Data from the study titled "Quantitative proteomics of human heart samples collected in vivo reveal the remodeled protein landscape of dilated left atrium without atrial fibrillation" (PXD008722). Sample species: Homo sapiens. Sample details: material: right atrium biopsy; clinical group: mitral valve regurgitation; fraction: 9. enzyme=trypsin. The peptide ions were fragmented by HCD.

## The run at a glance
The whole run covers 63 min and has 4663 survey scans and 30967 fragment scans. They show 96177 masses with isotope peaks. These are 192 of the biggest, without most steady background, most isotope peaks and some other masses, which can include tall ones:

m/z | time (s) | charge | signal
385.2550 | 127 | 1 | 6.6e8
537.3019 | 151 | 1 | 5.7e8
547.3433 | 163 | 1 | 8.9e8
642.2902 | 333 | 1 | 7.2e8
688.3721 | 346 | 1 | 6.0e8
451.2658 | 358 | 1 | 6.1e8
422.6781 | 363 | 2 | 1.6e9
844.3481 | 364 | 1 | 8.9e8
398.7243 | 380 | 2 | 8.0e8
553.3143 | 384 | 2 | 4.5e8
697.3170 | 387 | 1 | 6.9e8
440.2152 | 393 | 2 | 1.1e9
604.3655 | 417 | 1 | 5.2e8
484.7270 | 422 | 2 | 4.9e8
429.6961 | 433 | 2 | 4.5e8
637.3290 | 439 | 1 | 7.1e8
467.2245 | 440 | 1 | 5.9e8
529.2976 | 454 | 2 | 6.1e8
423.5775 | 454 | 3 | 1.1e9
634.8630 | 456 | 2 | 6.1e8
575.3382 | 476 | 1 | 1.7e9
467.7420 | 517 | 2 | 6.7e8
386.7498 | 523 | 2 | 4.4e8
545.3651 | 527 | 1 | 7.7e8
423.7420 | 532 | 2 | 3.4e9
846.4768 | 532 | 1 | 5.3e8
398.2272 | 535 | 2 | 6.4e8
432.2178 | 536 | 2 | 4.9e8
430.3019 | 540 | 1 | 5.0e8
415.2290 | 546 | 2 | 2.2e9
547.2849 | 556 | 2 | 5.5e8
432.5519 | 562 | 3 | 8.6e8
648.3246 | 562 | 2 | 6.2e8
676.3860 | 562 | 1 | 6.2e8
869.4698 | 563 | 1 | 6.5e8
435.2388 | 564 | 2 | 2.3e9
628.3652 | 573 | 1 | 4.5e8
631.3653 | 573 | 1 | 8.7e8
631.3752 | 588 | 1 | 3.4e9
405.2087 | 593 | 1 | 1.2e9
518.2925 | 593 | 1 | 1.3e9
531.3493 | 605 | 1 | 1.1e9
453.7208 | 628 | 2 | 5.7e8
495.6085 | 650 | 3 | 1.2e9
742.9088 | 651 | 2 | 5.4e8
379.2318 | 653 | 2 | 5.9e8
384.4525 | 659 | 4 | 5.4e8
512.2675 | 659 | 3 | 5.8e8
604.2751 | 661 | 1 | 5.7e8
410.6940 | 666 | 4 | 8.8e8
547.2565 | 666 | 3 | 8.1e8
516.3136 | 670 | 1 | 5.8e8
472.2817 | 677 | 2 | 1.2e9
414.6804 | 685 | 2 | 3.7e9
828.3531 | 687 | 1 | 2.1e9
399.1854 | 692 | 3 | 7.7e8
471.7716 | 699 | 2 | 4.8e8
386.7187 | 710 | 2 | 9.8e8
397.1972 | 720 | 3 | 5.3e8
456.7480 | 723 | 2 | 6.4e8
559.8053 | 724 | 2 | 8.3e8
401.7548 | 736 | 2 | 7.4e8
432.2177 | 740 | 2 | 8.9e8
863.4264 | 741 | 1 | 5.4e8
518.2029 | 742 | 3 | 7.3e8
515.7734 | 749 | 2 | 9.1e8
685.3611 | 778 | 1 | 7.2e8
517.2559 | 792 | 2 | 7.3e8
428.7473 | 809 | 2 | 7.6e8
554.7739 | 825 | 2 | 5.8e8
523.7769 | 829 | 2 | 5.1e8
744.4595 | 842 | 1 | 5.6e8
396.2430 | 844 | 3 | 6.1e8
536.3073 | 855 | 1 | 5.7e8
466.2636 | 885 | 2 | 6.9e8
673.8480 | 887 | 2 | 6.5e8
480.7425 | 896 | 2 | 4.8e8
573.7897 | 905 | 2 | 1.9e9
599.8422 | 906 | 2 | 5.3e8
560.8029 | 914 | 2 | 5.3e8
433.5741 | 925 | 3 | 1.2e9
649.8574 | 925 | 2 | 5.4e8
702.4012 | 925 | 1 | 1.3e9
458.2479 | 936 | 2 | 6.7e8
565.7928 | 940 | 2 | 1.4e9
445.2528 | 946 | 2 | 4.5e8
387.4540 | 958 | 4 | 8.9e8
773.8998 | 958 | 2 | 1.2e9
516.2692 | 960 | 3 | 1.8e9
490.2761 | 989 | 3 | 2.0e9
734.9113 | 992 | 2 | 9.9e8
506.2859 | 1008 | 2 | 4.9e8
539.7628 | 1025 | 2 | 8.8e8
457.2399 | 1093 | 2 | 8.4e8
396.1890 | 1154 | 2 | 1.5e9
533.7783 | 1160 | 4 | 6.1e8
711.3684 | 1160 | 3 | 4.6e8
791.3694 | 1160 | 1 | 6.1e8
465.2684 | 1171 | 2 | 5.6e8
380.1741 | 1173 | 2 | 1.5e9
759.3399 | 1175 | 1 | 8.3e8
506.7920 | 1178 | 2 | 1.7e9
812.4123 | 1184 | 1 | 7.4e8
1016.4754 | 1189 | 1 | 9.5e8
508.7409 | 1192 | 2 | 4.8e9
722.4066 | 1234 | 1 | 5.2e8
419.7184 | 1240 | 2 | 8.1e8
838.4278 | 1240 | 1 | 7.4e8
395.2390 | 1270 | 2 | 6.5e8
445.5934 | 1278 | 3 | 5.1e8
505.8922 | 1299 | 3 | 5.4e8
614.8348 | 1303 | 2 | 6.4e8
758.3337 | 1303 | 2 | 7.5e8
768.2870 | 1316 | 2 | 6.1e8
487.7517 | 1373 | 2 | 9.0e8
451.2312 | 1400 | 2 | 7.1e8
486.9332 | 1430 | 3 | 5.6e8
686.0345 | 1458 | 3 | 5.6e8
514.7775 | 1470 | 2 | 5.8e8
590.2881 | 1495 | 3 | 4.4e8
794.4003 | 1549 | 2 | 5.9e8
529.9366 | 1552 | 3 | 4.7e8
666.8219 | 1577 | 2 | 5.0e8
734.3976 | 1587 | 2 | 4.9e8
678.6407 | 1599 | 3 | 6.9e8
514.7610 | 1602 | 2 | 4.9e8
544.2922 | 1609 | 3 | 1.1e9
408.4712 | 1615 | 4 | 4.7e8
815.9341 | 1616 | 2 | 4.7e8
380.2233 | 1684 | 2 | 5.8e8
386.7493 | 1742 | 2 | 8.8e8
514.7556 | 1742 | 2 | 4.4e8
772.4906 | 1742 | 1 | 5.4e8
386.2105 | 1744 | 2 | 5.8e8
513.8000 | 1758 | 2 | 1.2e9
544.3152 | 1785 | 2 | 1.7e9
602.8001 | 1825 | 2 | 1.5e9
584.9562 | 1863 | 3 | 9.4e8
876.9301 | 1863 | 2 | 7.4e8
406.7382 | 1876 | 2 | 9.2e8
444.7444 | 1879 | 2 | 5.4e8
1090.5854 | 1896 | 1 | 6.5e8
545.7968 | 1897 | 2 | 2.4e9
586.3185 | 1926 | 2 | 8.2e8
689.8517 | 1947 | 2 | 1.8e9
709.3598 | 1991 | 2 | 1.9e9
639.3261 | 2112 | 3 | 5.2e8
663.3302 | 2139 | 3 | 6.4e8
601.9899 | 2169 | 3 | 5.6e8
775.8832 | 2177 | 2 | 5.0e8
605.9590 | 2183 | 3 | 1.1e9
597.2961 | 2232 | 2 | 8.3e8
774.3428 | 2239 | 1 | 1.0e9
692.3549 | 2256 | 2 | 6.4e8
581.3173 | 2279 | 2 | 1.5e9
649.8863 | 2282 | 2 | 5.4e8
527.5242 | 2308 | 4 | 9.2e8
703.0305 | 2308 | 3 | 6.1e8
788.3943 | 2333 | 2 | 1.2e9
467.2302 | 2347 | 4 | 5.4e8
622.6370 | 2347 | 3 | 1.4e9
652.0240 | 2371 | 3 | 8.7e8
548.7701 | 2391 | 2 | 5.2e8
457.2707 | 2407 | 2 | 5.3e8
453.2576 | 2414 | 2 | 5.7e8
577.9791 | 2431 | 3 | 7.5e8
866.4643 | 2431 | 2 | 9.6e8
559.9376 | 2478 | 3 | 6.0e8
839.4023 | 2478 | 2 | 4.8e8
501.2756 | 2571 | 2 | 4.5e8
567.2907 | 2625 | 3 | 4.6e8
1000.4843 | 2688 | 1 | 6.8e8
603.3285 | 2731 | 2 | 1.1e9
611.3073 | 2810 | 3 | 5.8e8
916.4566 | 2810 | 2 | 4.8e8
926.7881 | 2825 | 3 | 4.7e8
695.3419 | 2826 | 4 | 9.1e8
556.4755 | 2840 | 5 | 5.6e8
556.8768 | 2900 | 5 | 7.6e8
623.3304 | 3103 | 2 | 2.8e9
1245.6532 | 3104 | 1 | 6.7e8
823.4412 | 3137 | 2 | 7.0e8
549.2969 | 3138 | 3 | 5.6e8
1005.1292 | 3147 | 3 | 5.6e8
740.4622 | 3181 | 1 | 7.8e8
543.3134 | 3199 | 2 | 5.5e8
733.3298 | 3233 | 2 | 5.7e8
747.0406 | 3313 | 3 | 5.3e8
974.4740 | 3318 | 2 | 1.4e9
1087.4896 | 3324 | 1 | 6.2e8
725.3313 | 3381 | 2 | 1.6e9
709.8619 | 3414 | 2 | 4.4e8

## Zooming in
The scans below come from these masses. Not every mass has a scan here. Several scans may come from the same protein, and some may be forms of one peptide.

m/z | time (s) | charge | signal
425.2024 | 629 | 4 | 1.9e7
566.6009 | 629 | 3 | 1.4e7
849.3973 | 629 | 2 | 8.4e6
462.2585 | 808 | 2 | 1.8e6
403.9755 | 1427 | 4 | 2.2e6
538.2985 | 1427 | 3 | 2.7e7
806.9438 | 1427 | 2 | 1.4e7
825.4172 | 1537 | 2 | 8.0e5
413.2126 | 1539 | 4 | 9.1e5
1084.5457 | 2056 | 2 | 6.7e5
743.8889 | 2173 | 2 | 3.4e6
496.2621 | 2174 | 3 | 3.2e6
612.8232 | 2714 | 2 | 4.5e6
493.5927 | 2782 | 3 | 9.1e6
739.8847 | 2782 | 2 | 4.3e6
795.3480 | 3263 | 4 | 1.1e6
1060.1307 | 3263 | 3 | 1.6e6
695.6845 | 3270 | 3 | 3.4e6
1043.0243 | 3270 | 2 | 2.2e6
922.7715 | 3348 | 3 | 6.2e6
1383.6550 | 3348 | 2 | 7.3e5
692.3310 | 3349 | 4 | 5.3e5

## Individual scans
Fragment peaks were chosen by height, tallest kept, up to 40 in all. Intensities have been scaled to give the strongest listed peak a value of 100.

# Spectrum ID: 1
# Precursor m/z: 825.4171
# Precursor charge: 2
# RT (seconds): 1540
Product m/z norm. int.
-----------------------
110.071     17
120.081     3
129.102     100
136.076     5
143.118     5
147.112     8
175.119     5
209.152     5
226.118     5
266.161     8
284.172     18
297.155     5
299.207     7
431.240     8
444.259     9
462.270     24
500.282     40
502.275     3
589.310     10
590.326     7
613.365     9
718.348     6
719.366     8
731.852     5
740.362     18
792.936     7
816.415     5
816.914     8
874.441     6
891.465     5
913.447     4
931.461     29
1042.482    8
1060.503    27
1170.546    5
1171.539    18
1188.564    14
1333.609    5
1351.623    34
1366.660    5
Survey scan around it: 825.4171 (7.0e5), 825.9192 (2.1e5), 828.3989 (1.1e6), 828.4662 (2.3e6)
Hits:
* GLKYQEGGVESAFHK [99%]
Peak annotations: 147.112 y1 +K, 284.172 y2 +H, 431.240 y3 +F, 502.275 y4 +A, 589.310 y5 +S, 718.348 y6 +E, 874.441 y8 +GV, 931.461 y9 +G, 1060.503 y10 +E, 1188.564 y11 +Q, 1351.623 y12 +Y, 740.362 y13++ +K, 299.207 b3 +GLK, 462.270 b4 +Y, 590.326 b5 +Q, 719.366 b6 +E, 1366.660 b13, 129.102 y1-H2O, 266.161 y2-H2O, 913.447 y9-H2O, 1170.546 y11-H2O, 1171.539 y11-NH3, 1333.609 y12-H2O, 731.852 y13-NH3++, 444.259 b4-H2O, 143.118 a2, 816.415 precursor-H2O++, 110.071 Imm-H, 120.081 Imm-F, 136.076 Imm-Y, 816.914 precursor-H2O++ isotope

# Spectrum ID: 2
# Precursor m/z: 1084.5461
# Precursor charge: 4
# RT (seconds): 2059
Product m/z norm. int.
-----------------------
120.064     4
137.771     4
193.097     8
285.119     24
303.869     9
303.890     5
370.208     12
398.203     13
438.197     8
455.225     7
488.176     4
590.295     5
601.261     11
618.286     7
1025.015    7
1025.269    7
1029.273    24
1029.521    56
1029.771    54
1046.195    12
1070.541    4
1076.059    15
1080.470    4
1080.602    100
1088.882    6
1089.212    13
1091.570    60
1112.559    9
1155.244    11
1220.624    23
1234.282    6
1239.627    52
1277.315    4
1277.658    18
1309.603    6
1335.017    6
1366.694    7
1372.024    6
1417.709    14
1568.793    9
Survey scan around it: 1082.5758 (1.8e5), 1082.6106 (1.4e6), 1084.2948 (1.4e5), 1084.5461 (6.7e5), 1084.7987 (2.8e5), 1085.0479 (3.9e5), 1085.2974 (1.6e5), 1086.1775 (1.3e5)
Hits: not identified

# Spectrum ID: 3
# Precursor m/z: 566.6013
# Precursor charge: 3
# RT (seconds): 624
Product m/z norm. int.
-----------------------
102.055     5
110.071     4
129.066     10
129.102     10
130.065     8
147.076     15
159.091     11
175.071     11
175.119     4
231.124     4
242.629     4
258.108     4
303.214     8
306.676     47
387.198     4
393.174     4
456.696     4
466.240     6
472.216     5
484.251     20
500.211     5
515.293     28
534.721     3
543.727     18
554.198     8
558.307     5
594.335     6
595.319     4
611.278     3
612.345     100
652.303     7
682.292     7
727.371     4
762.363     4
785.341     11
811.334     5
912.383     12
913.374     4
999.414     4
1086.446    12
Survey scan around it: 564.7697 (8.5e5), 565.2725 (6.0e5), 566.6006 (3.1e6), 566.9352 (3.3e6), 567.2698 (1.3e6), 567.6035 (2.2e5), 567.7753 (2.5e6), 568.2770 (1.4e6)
Hits:
* SSTEKHDWDPPDRK [90%]
Peak annotations: 303.214 y2 +RK, 515.293 y4 +PD, 612.345 y5 +P, 306.676 y5++, 727.371 y6 +D, 762.363 y12++, 175.071 b2 +SS, 785.341 b7, 393.174 b7++, 1086.446 b9 +WD, 543.727 b9++, 129.102 y1-H2O, 594.335 y5-H2O, 595.319 y5-NH3, 258.108 b3-H2O, 652.303 b6-H2O, 534.721 b9-H2O++, 147.076 a2, 466.240 int PPDR, 554.198 int HDWD, 102.055 Imm-E, 110.071 Imm-H, 159.091 Imm-W

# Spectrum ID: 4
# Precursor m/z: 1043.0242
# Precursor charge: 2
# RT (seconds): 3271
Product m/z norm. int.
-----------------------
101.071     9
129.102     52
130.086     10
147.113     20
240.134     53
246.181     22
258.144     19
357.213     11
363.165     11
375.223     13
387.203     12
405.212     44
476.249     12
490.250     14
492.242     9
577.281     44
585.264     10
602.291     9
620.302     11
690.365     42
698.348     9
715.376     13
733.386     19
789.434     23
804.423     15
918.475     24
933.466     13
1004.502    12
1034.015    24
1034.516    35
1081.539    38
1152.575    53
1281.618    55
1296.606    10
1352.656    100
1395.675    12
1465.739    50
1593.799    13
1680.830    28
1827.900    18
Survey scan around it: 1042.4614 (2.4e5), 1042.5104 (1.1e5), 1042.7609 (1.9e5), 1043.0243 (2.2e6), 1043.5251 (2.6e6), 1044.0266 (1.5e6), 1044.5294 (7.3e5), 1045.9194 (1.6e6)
Hits:
* EKFSQLAEAYEVLSDEVK [99%]
Peak annotations: 147.113 y1 +K, 246.181 y2 +V, 375.223 y3 +E, 490.250 y4 +D, 577.281 y5 +S, 690.365 y6 +L, 789.434 y7 +V, 918.475 y8 +E, 1081.539 y9 +Y, 1152.575 y10 +A, 1281.618 y11 +E, 1352.656 y12 +A, 1465.739 y13 +L, 1593.799 y14 +Q, 1680.830 y15 +S, 1827.900 y16 +F, 258.144 b2 +EK, 405.212 b3 +F, 492.242 b4 +S, 620.302 b5 +Q, 733.386 b6 +L, 804.423 b7 +A, 933.466 b8 +E, 1004.502 b9 +A, 1296.606 b11 +YE, 1395.675 b12 +V, 698.348 b12++, 129.102 y1-H2O, 130.086 y1-NH3, 357.213 y3-H2O, 240.134 b2-H2O, 387.203 b3-H2O, 602.291 b5-H2O, 715.376 b6-H2O, 1034.015 precursor-H2O++, 1034.516 precursor-NH3++, 363.165 int FSQ, 476.249 int FSQL, 101.071 Imm-Q

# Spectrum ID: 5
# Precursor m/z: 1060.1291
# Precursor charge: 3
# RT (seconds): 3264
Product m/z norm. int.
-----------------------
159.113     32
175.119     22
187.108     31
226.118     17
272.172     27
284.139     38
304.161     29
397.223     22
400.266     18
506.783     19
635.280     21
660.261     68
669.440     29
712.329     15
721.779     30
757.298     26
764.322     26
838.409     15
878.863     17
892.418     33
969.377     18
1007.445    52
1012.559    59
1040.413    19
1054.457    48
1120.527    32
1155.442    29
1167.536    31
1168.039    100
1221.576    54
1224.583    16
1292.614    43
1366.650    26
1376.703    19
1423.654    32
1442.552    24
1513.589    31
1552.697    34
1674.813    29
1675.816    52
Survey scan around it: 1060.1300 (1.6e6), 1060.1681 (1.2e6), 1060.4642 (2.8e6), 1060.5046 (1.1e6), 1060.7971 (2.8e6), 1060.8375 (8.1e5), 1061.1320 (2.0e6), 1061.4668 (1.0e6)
Hits:
* ERYMEEMADTADAIEMATLDKEMAEER [99%]
Peak annotations: 175.119 y1 +R, 304.161 y2 +E, 635.280 y5 +MAE, 764.322 y6 +E, 892.418 y7 +K, 1007.445 y8 +D, 1120.527 y9 +L, 1221.576 y10 +T, 1292.614 y11 +A, 1423.654 y12 +M, 712.329 y12++, 1552.697 y13 +E, 969.377 b7, 1040.413 b8 +A, 1155.442 b9 +D, 1442.552 b12 +TAD, 721.779 b12++, 1513.589 b13 +A, 757.298 b13++, 1054.457 precursor-NH3+++

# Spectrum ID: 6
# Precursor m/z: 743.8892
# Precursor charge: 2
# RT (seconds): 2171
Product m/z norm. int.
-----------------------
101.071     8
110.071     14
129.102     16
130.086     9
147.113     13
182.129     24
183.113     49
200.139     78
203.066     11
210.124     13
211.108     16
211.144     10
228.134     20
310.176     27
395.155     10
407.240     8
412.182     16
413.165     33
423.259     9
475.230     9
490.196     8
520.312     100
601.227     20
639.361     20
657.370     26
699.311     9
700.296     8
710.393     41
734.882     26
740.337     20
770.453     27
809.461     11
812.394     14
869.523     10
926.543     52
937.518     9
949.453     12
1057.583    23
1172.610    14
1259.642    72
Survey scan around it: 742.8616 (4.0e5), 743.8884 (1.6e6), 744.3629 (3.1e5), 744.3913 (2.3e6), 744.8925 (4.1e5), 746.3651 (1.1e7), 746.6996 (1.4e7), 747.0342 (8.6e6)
Hits:
* QVSDMGVIHPLYK [99%]
Peak annotations: 147.113 y1 +K, 310.176 y2 +Y, 423.259 y3 +L, 520.312 y4 +P, 657.370 y5 +H, 770.453 y6 +I, 869.523 y7 +V, 926.543 y8 +G, 1057.583 y9 +M, 1172.610 y10 +D, 1259.642 y11 +S, 228.134 b2 +QV, 129.102 y1-H2O, 130.086 y1-NH3, 210.124 b2-H2O, 211.108 b2-NH3, 412.182 b4-H2O, 413.165 b4-NH3, 601.227 b6-NH3, 699.311 b7-H2O, 700.296 b7-NH3, 812.394 b8-H2O, 949.453 b9-H2O, 475.230 b9-H2O++, 101.071 a1, 200.139 a2, 734.882 precursor-H2O++, 203.066 int SD, 211.144 int PL, 407.240 int GVIH, 110.071 Imm-H

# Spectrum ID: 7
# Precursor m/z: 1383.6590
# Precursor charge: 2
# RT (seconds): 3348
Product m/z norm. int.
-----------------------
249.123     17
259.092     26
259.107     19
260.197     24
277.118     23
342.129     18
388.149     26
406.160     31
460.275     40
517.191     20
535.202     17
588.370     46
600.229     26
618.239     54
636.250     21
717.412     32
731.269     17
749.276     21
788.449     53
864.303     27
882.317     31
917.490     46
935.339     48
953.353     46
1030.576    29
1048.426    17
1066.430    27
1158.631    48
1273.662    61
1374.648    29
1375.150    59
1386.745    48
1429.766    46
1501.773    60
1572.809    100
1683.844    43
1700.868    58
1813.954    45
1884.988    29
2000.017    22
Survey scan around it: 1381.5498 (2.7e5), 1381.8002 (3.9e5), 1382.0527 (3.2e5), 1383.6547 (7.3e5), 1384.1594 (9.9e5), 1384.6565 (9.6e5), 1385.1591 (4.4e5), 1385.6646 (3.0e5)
Hits:
* EFEETMDALQADIDQLEAEKAELK [99%]
Peak annotations: 260.197 y2 +LK, 460.275 y4 +AE, 588.370 y5 +K, 717.412 y6 +E, 788.449 y7 +A, 917.490 y8 +E, 1030.576 y9 +L, 1158.631 y10 +Q, 1273.662 y11 +D, 1386.745 y12 +I, 1501.773 y13 +D, 1572.809 y14 +A, 1700.868 y15 +Q, 1813.954 y16 +L, 1884.988 y17 +A, 2000.017 y18 +D, 277.118 b2 +EF, 406.160 b3 +E, 535.202 b4 +E, 636.250 b5 +T, 882.317 b7 +MD, 953.353 b8 +A, 1066.430 b9 +L, 1683.844 y15-NH3, 259.107 b2-H2O, 388.149 b3-H2O, 517.191 b4-H2O, 618.239 b5-H2O, 749.276 b6-H2O, 864.303 b7-H2O, 935.339 b8-H2O, 1048.426 b9-H2O, 249.123 a2, 1374.648 precursor-H2O++, 1375.150 precursor-NH3++, 259.092 int EE

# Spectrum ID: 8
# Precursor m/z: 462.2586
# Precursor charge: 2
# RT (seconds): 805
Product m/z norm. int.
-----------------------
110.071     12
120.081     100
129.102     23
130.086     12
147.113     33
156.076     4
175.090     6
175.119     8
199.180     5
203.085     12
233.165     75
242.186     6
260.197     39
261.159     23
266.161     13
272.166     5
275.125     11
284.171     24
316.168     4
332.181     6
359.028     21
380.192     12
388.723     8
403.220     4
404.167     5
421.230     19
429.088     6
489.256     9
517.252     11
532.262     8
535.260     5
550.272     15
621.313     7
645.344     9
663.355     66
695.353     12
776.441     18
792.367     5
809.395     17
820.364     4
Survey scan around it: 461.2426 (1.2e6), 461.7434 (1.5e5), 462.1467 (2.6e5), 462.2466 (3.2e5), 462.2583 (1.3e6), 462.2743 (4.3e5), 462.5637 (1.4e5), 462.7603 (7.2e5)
Hits:
* FLLEHHK [99%]
Peak annotations: 147.113 y1 +K, 284.171 y2 +H, 421.230 y3 +H, 550.272 y4 +E, 663.355 y5 +L, 332.181 y5++, 776.441 y6 +L, 388.723 y6++, 261.159 b2 +FL, 129.102 y1-H2O, 130.086 y1-NH3, 266.161 y2-H2O, 403.220 y3-H2O, 532.262 y4-H2O, 645.344 y5-H2O, 233.165 a2, 275.125 int HH, 380.192 int LEH, 404.167 int EHH, 517.252 int LEHH, 110.071 Imm-H, 120.081 Imm-F

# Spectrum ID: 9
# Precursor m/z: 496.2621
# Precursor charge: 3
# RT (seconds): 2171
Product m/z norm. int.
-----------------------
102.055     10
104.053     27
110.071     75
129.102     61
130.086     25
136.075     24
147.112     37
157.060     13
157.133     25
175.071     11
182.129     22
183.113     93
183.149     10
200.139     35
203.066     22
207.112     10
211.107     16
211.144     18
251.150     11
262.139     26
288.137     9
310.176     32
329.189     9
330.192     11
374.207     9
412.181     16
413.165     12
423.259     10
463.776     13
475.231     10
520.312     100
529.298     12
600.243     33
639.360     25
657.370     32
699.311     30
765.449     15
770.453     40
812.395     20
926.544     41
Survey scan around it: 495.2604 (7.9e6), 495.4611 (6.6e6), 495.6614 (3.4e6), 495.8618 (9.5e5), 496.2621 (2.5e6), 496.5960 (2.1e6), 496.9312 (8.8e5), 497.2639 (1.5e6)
The same neutral mass as scan 6, at another charge and at about the same time. Shared peaks include that scan's y1, y2, y3, y4, y5, y6 and y8.
Hits:
* QVSDMGVIHPLYK [99%]
Peak annotations: 147.112 y1 +K, 310.176 y2 +Y, 423.259 y3 +L, 520.312 y4 +P, 657.370 y5 +H, 329.189 y5++, 770.453 y6 +I, 926.544 y8 +GV, 463.776 y8++, 529.298 y9++ +M, 129.102 y1-H2O, 130.086 y1-NH3, 211.107 b2-NH3, 412.181 b4-H2O, 413.165 b4-NH3, 600.243 b6-H2O, 699.311 b7-H2O, 812.395 b8-H2O, 475.231 b9-H2O++, 200.139 a2, 175.071 int SD-CO, 183.149 int PL-CO, 203.066 int SD, 211.144 int PL, 251.150 int IH, 288.137 int MGV, 374.207 int PLY, 104.053 Imm-M, 110.071 Imm-H, 136.075 Imm-Y

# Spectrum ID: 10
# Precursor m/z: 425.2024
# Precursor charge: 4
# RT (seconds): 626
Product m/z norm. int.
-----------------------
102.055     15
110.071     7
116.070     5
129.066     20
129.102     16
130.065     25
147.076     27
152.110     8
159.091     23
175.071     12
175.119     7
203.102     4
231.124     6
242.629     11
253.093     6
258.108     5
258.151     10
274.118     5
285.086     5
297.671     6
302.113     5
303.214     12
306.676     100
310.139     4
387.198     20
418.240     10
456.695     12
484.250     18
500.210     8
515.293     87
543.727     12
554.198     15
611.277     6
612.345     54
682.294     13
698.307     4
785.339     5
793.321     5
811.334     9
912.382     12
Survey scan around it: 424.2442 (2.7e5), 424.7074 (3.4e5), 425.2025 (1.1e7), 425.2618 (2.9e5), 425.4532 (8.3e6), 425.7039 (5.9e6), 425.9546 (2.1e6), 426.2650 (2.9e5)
Same neutral mass as scan 3, at another charge and at about the same time. The peaks in common include scan 3's b2, b7, b9++, y2, y4, y5 and y5++.
Hits:
* SSTEKHDWDPPDRK [90%]
Peak annotations: 303.214 y2 +RK, 152.110 y2++, 418.240 y3 +D, 515.293 y4 +P, 258.151 y4++, 612.345 y5 +P, 306.676 y5++, 175.071 b2 +SS, 785.339 b7, 543.727 b9++ +WD, 129.102 y1-H2O, 297.671 y5-H2O++, 258.108 b3-H2O, 147.076 a2, 253.093 int HD, 274.118 int DW-CO, 302.113 int DW, 310.139 int DPP, 554.198 int HDWD, 102.055 Imm-E, 110.071 Imm-H, 159.091 Imm-W

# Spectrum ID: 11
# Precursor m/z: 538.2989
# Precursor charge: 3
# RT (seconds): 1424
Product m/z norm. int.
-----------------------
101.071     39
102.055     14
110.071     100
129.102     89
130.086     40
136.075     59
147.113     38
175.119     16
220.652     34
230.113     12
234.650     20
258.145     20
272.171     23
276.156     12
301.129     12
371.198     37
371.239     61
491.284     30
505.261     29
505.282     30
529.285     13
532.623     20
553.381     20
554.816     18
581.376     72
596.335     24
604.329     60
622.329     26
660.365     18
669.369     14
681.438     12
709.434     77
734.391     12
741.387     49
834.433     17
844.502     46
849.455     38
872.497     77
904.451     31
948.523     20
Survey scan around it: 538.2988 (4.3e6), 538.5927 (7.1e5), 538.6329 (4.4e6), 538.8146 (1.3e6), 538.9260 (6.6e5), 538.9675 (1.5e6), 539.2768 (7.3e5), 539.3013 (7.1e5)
Hits:
* RLTPLQYHVTQEK [99%]
Peak annotations: 147.113 y1 +K, 276.156 y2 +E, 505.261 y4 +TQ, 604.329 y5 +V, 741.387 y6 +H, 371.198 y6++, 904.451 y7 +Y, 371.239 b3 +RLT, 234.650 b4++ +P, 581.376 b5 +L, 709.434 b6 +Q, 872.497 b7 +Y, 505.282 b8++ +H, 554.816 b9++ +V, 669.369 b11++ +TQ, 129.102 y1-H2O, 130.086 y1-NH3, 258.145 y2-H2O, 596.335 b10-H2O++, 660.365 b11-H2O++, 553.381 a5, 681.438 a6, 844.502 a7, 532.623 precursor-NH3+++, 230.113 int TQ, 301.129 int YH, 101.071 Imm-Q, 102.055 Imm-E, 110.071 Imm-H, 136.075 Imm-Y

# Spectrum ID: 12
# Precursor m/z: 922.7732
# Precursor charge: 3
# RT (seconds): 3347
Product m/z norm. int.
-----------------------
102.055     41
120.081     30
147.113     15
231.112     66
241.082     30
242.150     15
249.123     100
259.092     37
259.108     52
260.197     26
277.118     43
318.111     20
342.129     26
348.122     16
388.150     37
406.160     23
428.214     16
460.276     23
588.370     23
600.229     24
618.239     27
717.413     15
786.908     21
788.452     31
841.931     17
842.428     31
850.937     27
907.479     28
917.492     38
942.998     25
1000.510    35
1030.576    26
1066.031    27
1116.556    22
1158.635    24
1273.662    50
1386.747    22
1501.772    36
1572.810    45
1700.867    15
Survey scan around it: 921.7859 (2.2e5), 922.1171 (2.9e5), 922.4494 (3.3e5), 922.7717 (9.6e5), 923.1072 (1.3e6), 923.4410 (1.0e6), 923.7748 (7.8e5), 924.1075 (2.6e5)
The same neutral mass as scan 7, at another charge and at about the same time. Shared peaks include scan 7's y8, y9, y10, y11, y12, y13, y14 and y15.
Hits:
* EFEETMDALQADIDQLEAEKAELK [99%]
Peak annotations: 147.113 y1 +K, 260.197 y2 +L, 460.276 y4 +AE, 588.370 y5 +K, 717.413 y6 +E, 788.452 y7 +A, 917.492 y8 +E, 1030.576 y9 +L, 1158.635 y10 +Q, 1273.662 y11 +D, 1386.747 y12 +I, 1501.772 y13 +D, 1572.810 y14 +A, 786.908 y14++, 1700.867 y15 +Q, 850.937 y15++, 907.479 y16++ +L, 942.998 y17++ +A, 1000.510 y18++ +D, 1066.031 y19++ +M, 1116.556 y20++ +T, 277.118 b2 +EF, 406.160 b3 +E, 841.931 y15-H2O++, 842.428 y15-NH3++, 259.108 b2-H2O, 388.150 b3-H2O, 618.239 b5-H2O, 102.055 a1, 249.123 a2, 241.082 int EE-H2O, 242.150 int LQ, 259.092 int EE, 318.111 int MDA, 348.122 int TMD, 428.214 int DALQ, 120.081 Imm-F

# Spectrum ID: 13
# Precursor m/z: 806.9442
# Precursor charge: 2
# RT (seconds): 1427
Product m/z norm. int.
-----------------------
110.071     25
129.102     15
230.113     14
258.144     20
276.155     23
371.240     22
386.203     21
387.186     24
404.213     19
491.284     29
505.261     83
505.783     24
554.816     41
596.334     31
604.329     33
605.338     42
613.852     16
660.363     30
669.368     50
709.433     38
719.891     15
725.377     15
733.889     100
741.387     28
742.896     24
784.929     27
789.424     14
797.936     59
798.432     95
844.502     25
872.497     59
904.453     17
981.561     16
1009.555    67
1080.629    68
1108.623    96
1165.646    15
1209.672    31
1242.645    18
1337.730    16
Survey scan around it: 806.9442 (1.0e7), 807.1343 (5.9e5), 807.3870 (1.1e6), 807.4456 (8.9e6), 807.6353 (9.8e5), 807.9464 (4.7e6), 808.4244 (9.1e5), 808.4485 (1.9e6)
The same neutral mass as scan 11, in a different charge state and at about the same time. Shared peaks include scan 11's b7, b9++, b11++, y2, y4, y5, y6 and y7.
Hits:
* RLTPLQYHVTQEK [99%]
Peak annotations: 276.155 y2 +EK, 404.213 y3 +Q, 505.261 y4 +T, 604.329 y5 +V, 741.387 y6 +H, 904.453 y7 +Y, 1242.645 y10 +PLQ, 371.240 b3 +RLT, 709.433 b6 +PLQ, 872.497 b7 +Y, 1009.555 b8 +H, 1108.623 b9 +V, 554.816 b9++, 1209.672 b10 +T, 605.338 b10++, 1337.730 b11 +Q, 669.368 b11++, 733.889 b12++ +E, 129.102 y1-H2O, 258.144 y2-H2O, 386.203 y3-H2O, 387.186 y3-NH3, 719.891 y12-H2O++, 596.334 b10-H2O++, 660.363 b11-H2O++, 725.377 b12-NH3++, 844.502 a7, 981.561 a8, 1080.629 a9, 797.936 precursor-H2O++, 798.432 precursor-NH3++, 230.113 int TQ, 110.071 Imm-H

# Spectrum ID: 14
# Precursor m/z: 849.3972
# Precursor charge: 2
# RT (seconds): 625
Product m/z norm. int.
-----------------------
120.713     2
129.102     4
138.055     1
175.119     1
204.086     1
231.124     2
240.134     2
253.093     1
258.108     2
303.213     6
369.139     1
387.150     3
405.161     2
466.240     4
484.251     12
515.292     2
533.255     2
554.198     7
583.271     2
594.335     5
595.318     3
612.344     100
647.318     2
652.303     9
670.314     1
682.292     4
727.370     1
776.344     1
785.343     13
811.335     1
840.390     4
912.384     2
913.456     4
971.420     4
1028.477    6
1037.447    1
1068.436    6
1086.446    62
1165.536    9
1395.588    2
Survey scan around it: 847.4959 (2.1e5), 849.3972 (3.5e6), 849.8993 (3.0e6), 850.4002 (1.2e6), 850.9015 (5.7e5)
Same neutral mass as scan 10, at another charge and at about the same time. Recurring here: that scan's b7, y2, y4 and y5.
Hits:
* SSTEKHDWDPPDRK [99%]
Peak annotations: 303.213 y2 +RK, 515.292 y4 +PD, 612.344 y5 +P, 727.370 y6 +D, 913.456 y7 +W, 1028.477 y8 +D, 1165.536 y9 +H, 583.271 y9++, 647.318 y10++ +K, 405.161 b4, 533.255 b5 +K, 670.314 b6 +H, 785.343 b7 +D, 971.420 b8 +W, 1086.446 b9 +D, 1395.588 b12 +PPD, 776.344 b13++ +R, 129.102 y1-H2O, 594.335 y5-H2O, 595.318 y5-NH3, 258.108 b3-H2O, 387.150 b4-H2O, 652.303 b6-H2O, 1068.436 b9-H2O, 840.390 precursor-H2O++, 253.093 int HD, 466.240 int PPDR, 554.198 int HDWD

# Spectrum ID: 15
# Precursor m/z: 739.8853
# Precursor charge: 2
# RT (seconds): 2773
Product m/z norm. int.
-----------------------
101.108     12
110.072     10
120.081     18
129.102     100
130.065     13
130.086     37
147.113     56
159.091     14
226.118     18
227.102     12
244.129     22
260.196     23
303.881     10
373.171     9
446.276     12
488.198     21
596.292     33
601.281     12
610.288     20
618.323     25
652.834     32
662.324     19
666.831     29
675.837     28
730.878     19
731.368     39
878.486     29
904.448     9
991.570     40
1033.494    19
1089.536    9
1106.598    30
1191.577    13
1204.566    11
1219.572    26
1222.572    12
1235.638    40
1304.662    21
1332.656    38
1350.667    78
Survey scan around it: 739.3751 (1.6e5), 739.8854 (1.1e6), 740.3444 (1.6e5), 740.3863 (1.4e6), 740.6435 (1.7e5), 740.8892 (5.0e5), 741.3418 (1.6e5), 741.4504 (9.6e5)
Hits:
* KDEDLFREWLK [99%]
Peak annotations: 147.113 y1 +K, 260.196 y2 +L, 446.276 y3 +W, 878.486 y6 +FRE, 991.570 y7 +L, 1106.598 y8 +D, 1235.638 y9 +E, 618.323 y9++, 1350.667 y10 +D, 675.837 y10++, 244.129 b2 +KD, 373.171 b3 +E, 488.198 b4 +D, 601.281 b5 +L, 904.448 b7 +FR, 1033.494 b8 +E, 1219.572 b9 +W, 610.288 b9++, 1332.656 b10 +L, 666.831 b10++, 129.102 y1-H2O, 130.086 y1-NH3, 226.118 b2-H2O, 227.102 b2-NH3, 101.108 a1, 1191.577 a9, 1304.662 a10, 730.878 precursor-H2O++, 731.368 precursor-NH3++, 120.081 Imm-F, 159.091 Imm-W

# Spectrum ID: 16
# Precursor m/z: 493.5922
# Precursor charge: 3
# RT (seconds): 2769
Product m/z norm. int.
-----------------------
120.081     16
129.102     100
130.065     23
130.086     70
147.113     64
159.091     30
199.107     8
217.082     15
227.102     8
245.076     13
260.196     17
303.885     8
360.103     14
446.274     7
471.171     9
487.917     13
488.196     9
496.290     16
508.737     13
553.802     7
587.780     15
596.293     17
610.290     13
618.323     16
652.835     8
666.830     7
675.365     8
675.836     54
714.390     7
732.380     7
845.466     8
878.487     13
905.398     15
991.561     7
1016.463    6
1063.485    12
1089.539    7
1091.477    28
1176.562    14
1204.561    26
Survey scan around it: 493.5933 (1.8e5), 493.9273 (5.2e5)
The same neutral mass as scan 15, at another charge and at about the same time. Shared peaks include scan 15's b10++, y1, y2, y3, y6, y7, y9++ and y10++.
Hits:
* KDEDLFREWLK [99%]
Peak annotations: 147.113 y1 +K, 260.196 y2 +L, 446.274 y3 +W, 878.487 y6 +FRE, 991.561 y7 +L, 496.290 y7++, 553.802 y8++ +D, 618.323 y9++ +E, 675.836 y10++ +D, 488.196 b4, 610.290 b9++, 666.830 b10++ +L, 129.102 y1-H2O, 130.086 y1-NH3, 714.390 y5-NH3, 227.102 b2-NH3, 471.171 b4-NH3, 1016.463 b8-NH3, 508.737 b8-NH3++, 487.917 precursor-NH3+++, 217.082 int DE-CO, 245.076 int DE, 360.103 int DED, 120.081 Imm-F, 159.091 Imm-W

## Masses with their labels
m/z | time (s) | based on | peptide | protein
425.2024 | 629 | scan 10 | SSTEKHDWDPPDRK | SORBS2
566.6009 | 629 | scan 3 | SSTEKHDWDPPDRK | SORBS2
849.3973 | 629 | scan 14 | SSTEKHDWDPPDRK | SORBS2
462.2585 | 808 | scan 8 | FLLEHHK | DCUN1D1
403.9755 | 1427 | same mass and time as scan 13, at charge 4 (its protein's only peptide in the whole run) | RLTPLQYHVTQEK | MSRB3 (or a close relative) (rests on one peptide)
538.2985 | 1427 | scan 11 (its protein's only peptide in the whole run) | RLTPLQYHVTQEK | MSRB3 (or a close relative) (rests on one peptide)
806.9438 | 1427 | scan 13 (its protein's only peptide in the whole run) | RLTPLQYHVTQEK | MSRB3 (or a close relative) (rests on one peptide)
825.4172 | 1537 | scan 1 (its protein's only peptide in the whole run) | GLKYQEGGVESAFHK | CAPG (rests on one peptide)
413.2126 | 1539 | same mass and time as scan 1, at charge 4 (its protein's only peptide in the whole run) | GLKYQEGGVESAFHK | CAPG (rests on one peptide)
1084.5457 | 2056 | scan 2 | unknown | -
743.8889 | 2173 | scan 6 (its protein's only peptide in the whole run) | QVSDMGVIHPLYK | SGCB (rests on one peptide)
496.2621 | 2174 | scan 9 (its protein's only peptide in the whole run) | QVSDMGVIHPLYK | SGCB (rests on one peptide)
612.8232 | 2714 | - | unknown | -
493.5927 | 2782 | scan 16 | KDEDLFREWLK | BANF1
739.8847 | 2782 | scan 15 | KDEDLFREWLK | BANF1
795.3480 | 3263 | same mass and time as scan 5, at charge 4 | ERYMEEMADTADAIEMATLDKEMAEER | DCTN1
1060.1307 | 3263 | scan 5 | ERYMEEMADTADAIEMATLDKEMAEER | DCTN1
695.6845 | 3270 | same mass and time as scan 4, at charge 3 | EKFSQLAEAYEVLSDEVK | DNAJA3
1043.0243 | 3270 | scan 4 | EKFSQLAEAYEVLSDEVK | DNAJA3
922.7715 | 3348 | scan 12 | EFEETMDALQADIDQLEAEKAELK | DCTN1
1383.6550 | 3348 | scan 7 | EFEETMDALQADIDQLEAEKAELK | DCTN1
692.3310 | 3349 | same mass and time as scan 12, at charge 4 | EFEETMDALQADIDQLEAEKAELK | DCTN1

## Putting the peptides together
- Scans 5, 7 and 12: 2 peptides of Dynactin subunit 1 (DCTN1, Q14203). These scans cover residues 291-317 and 1011-1034 of its 1278 residues.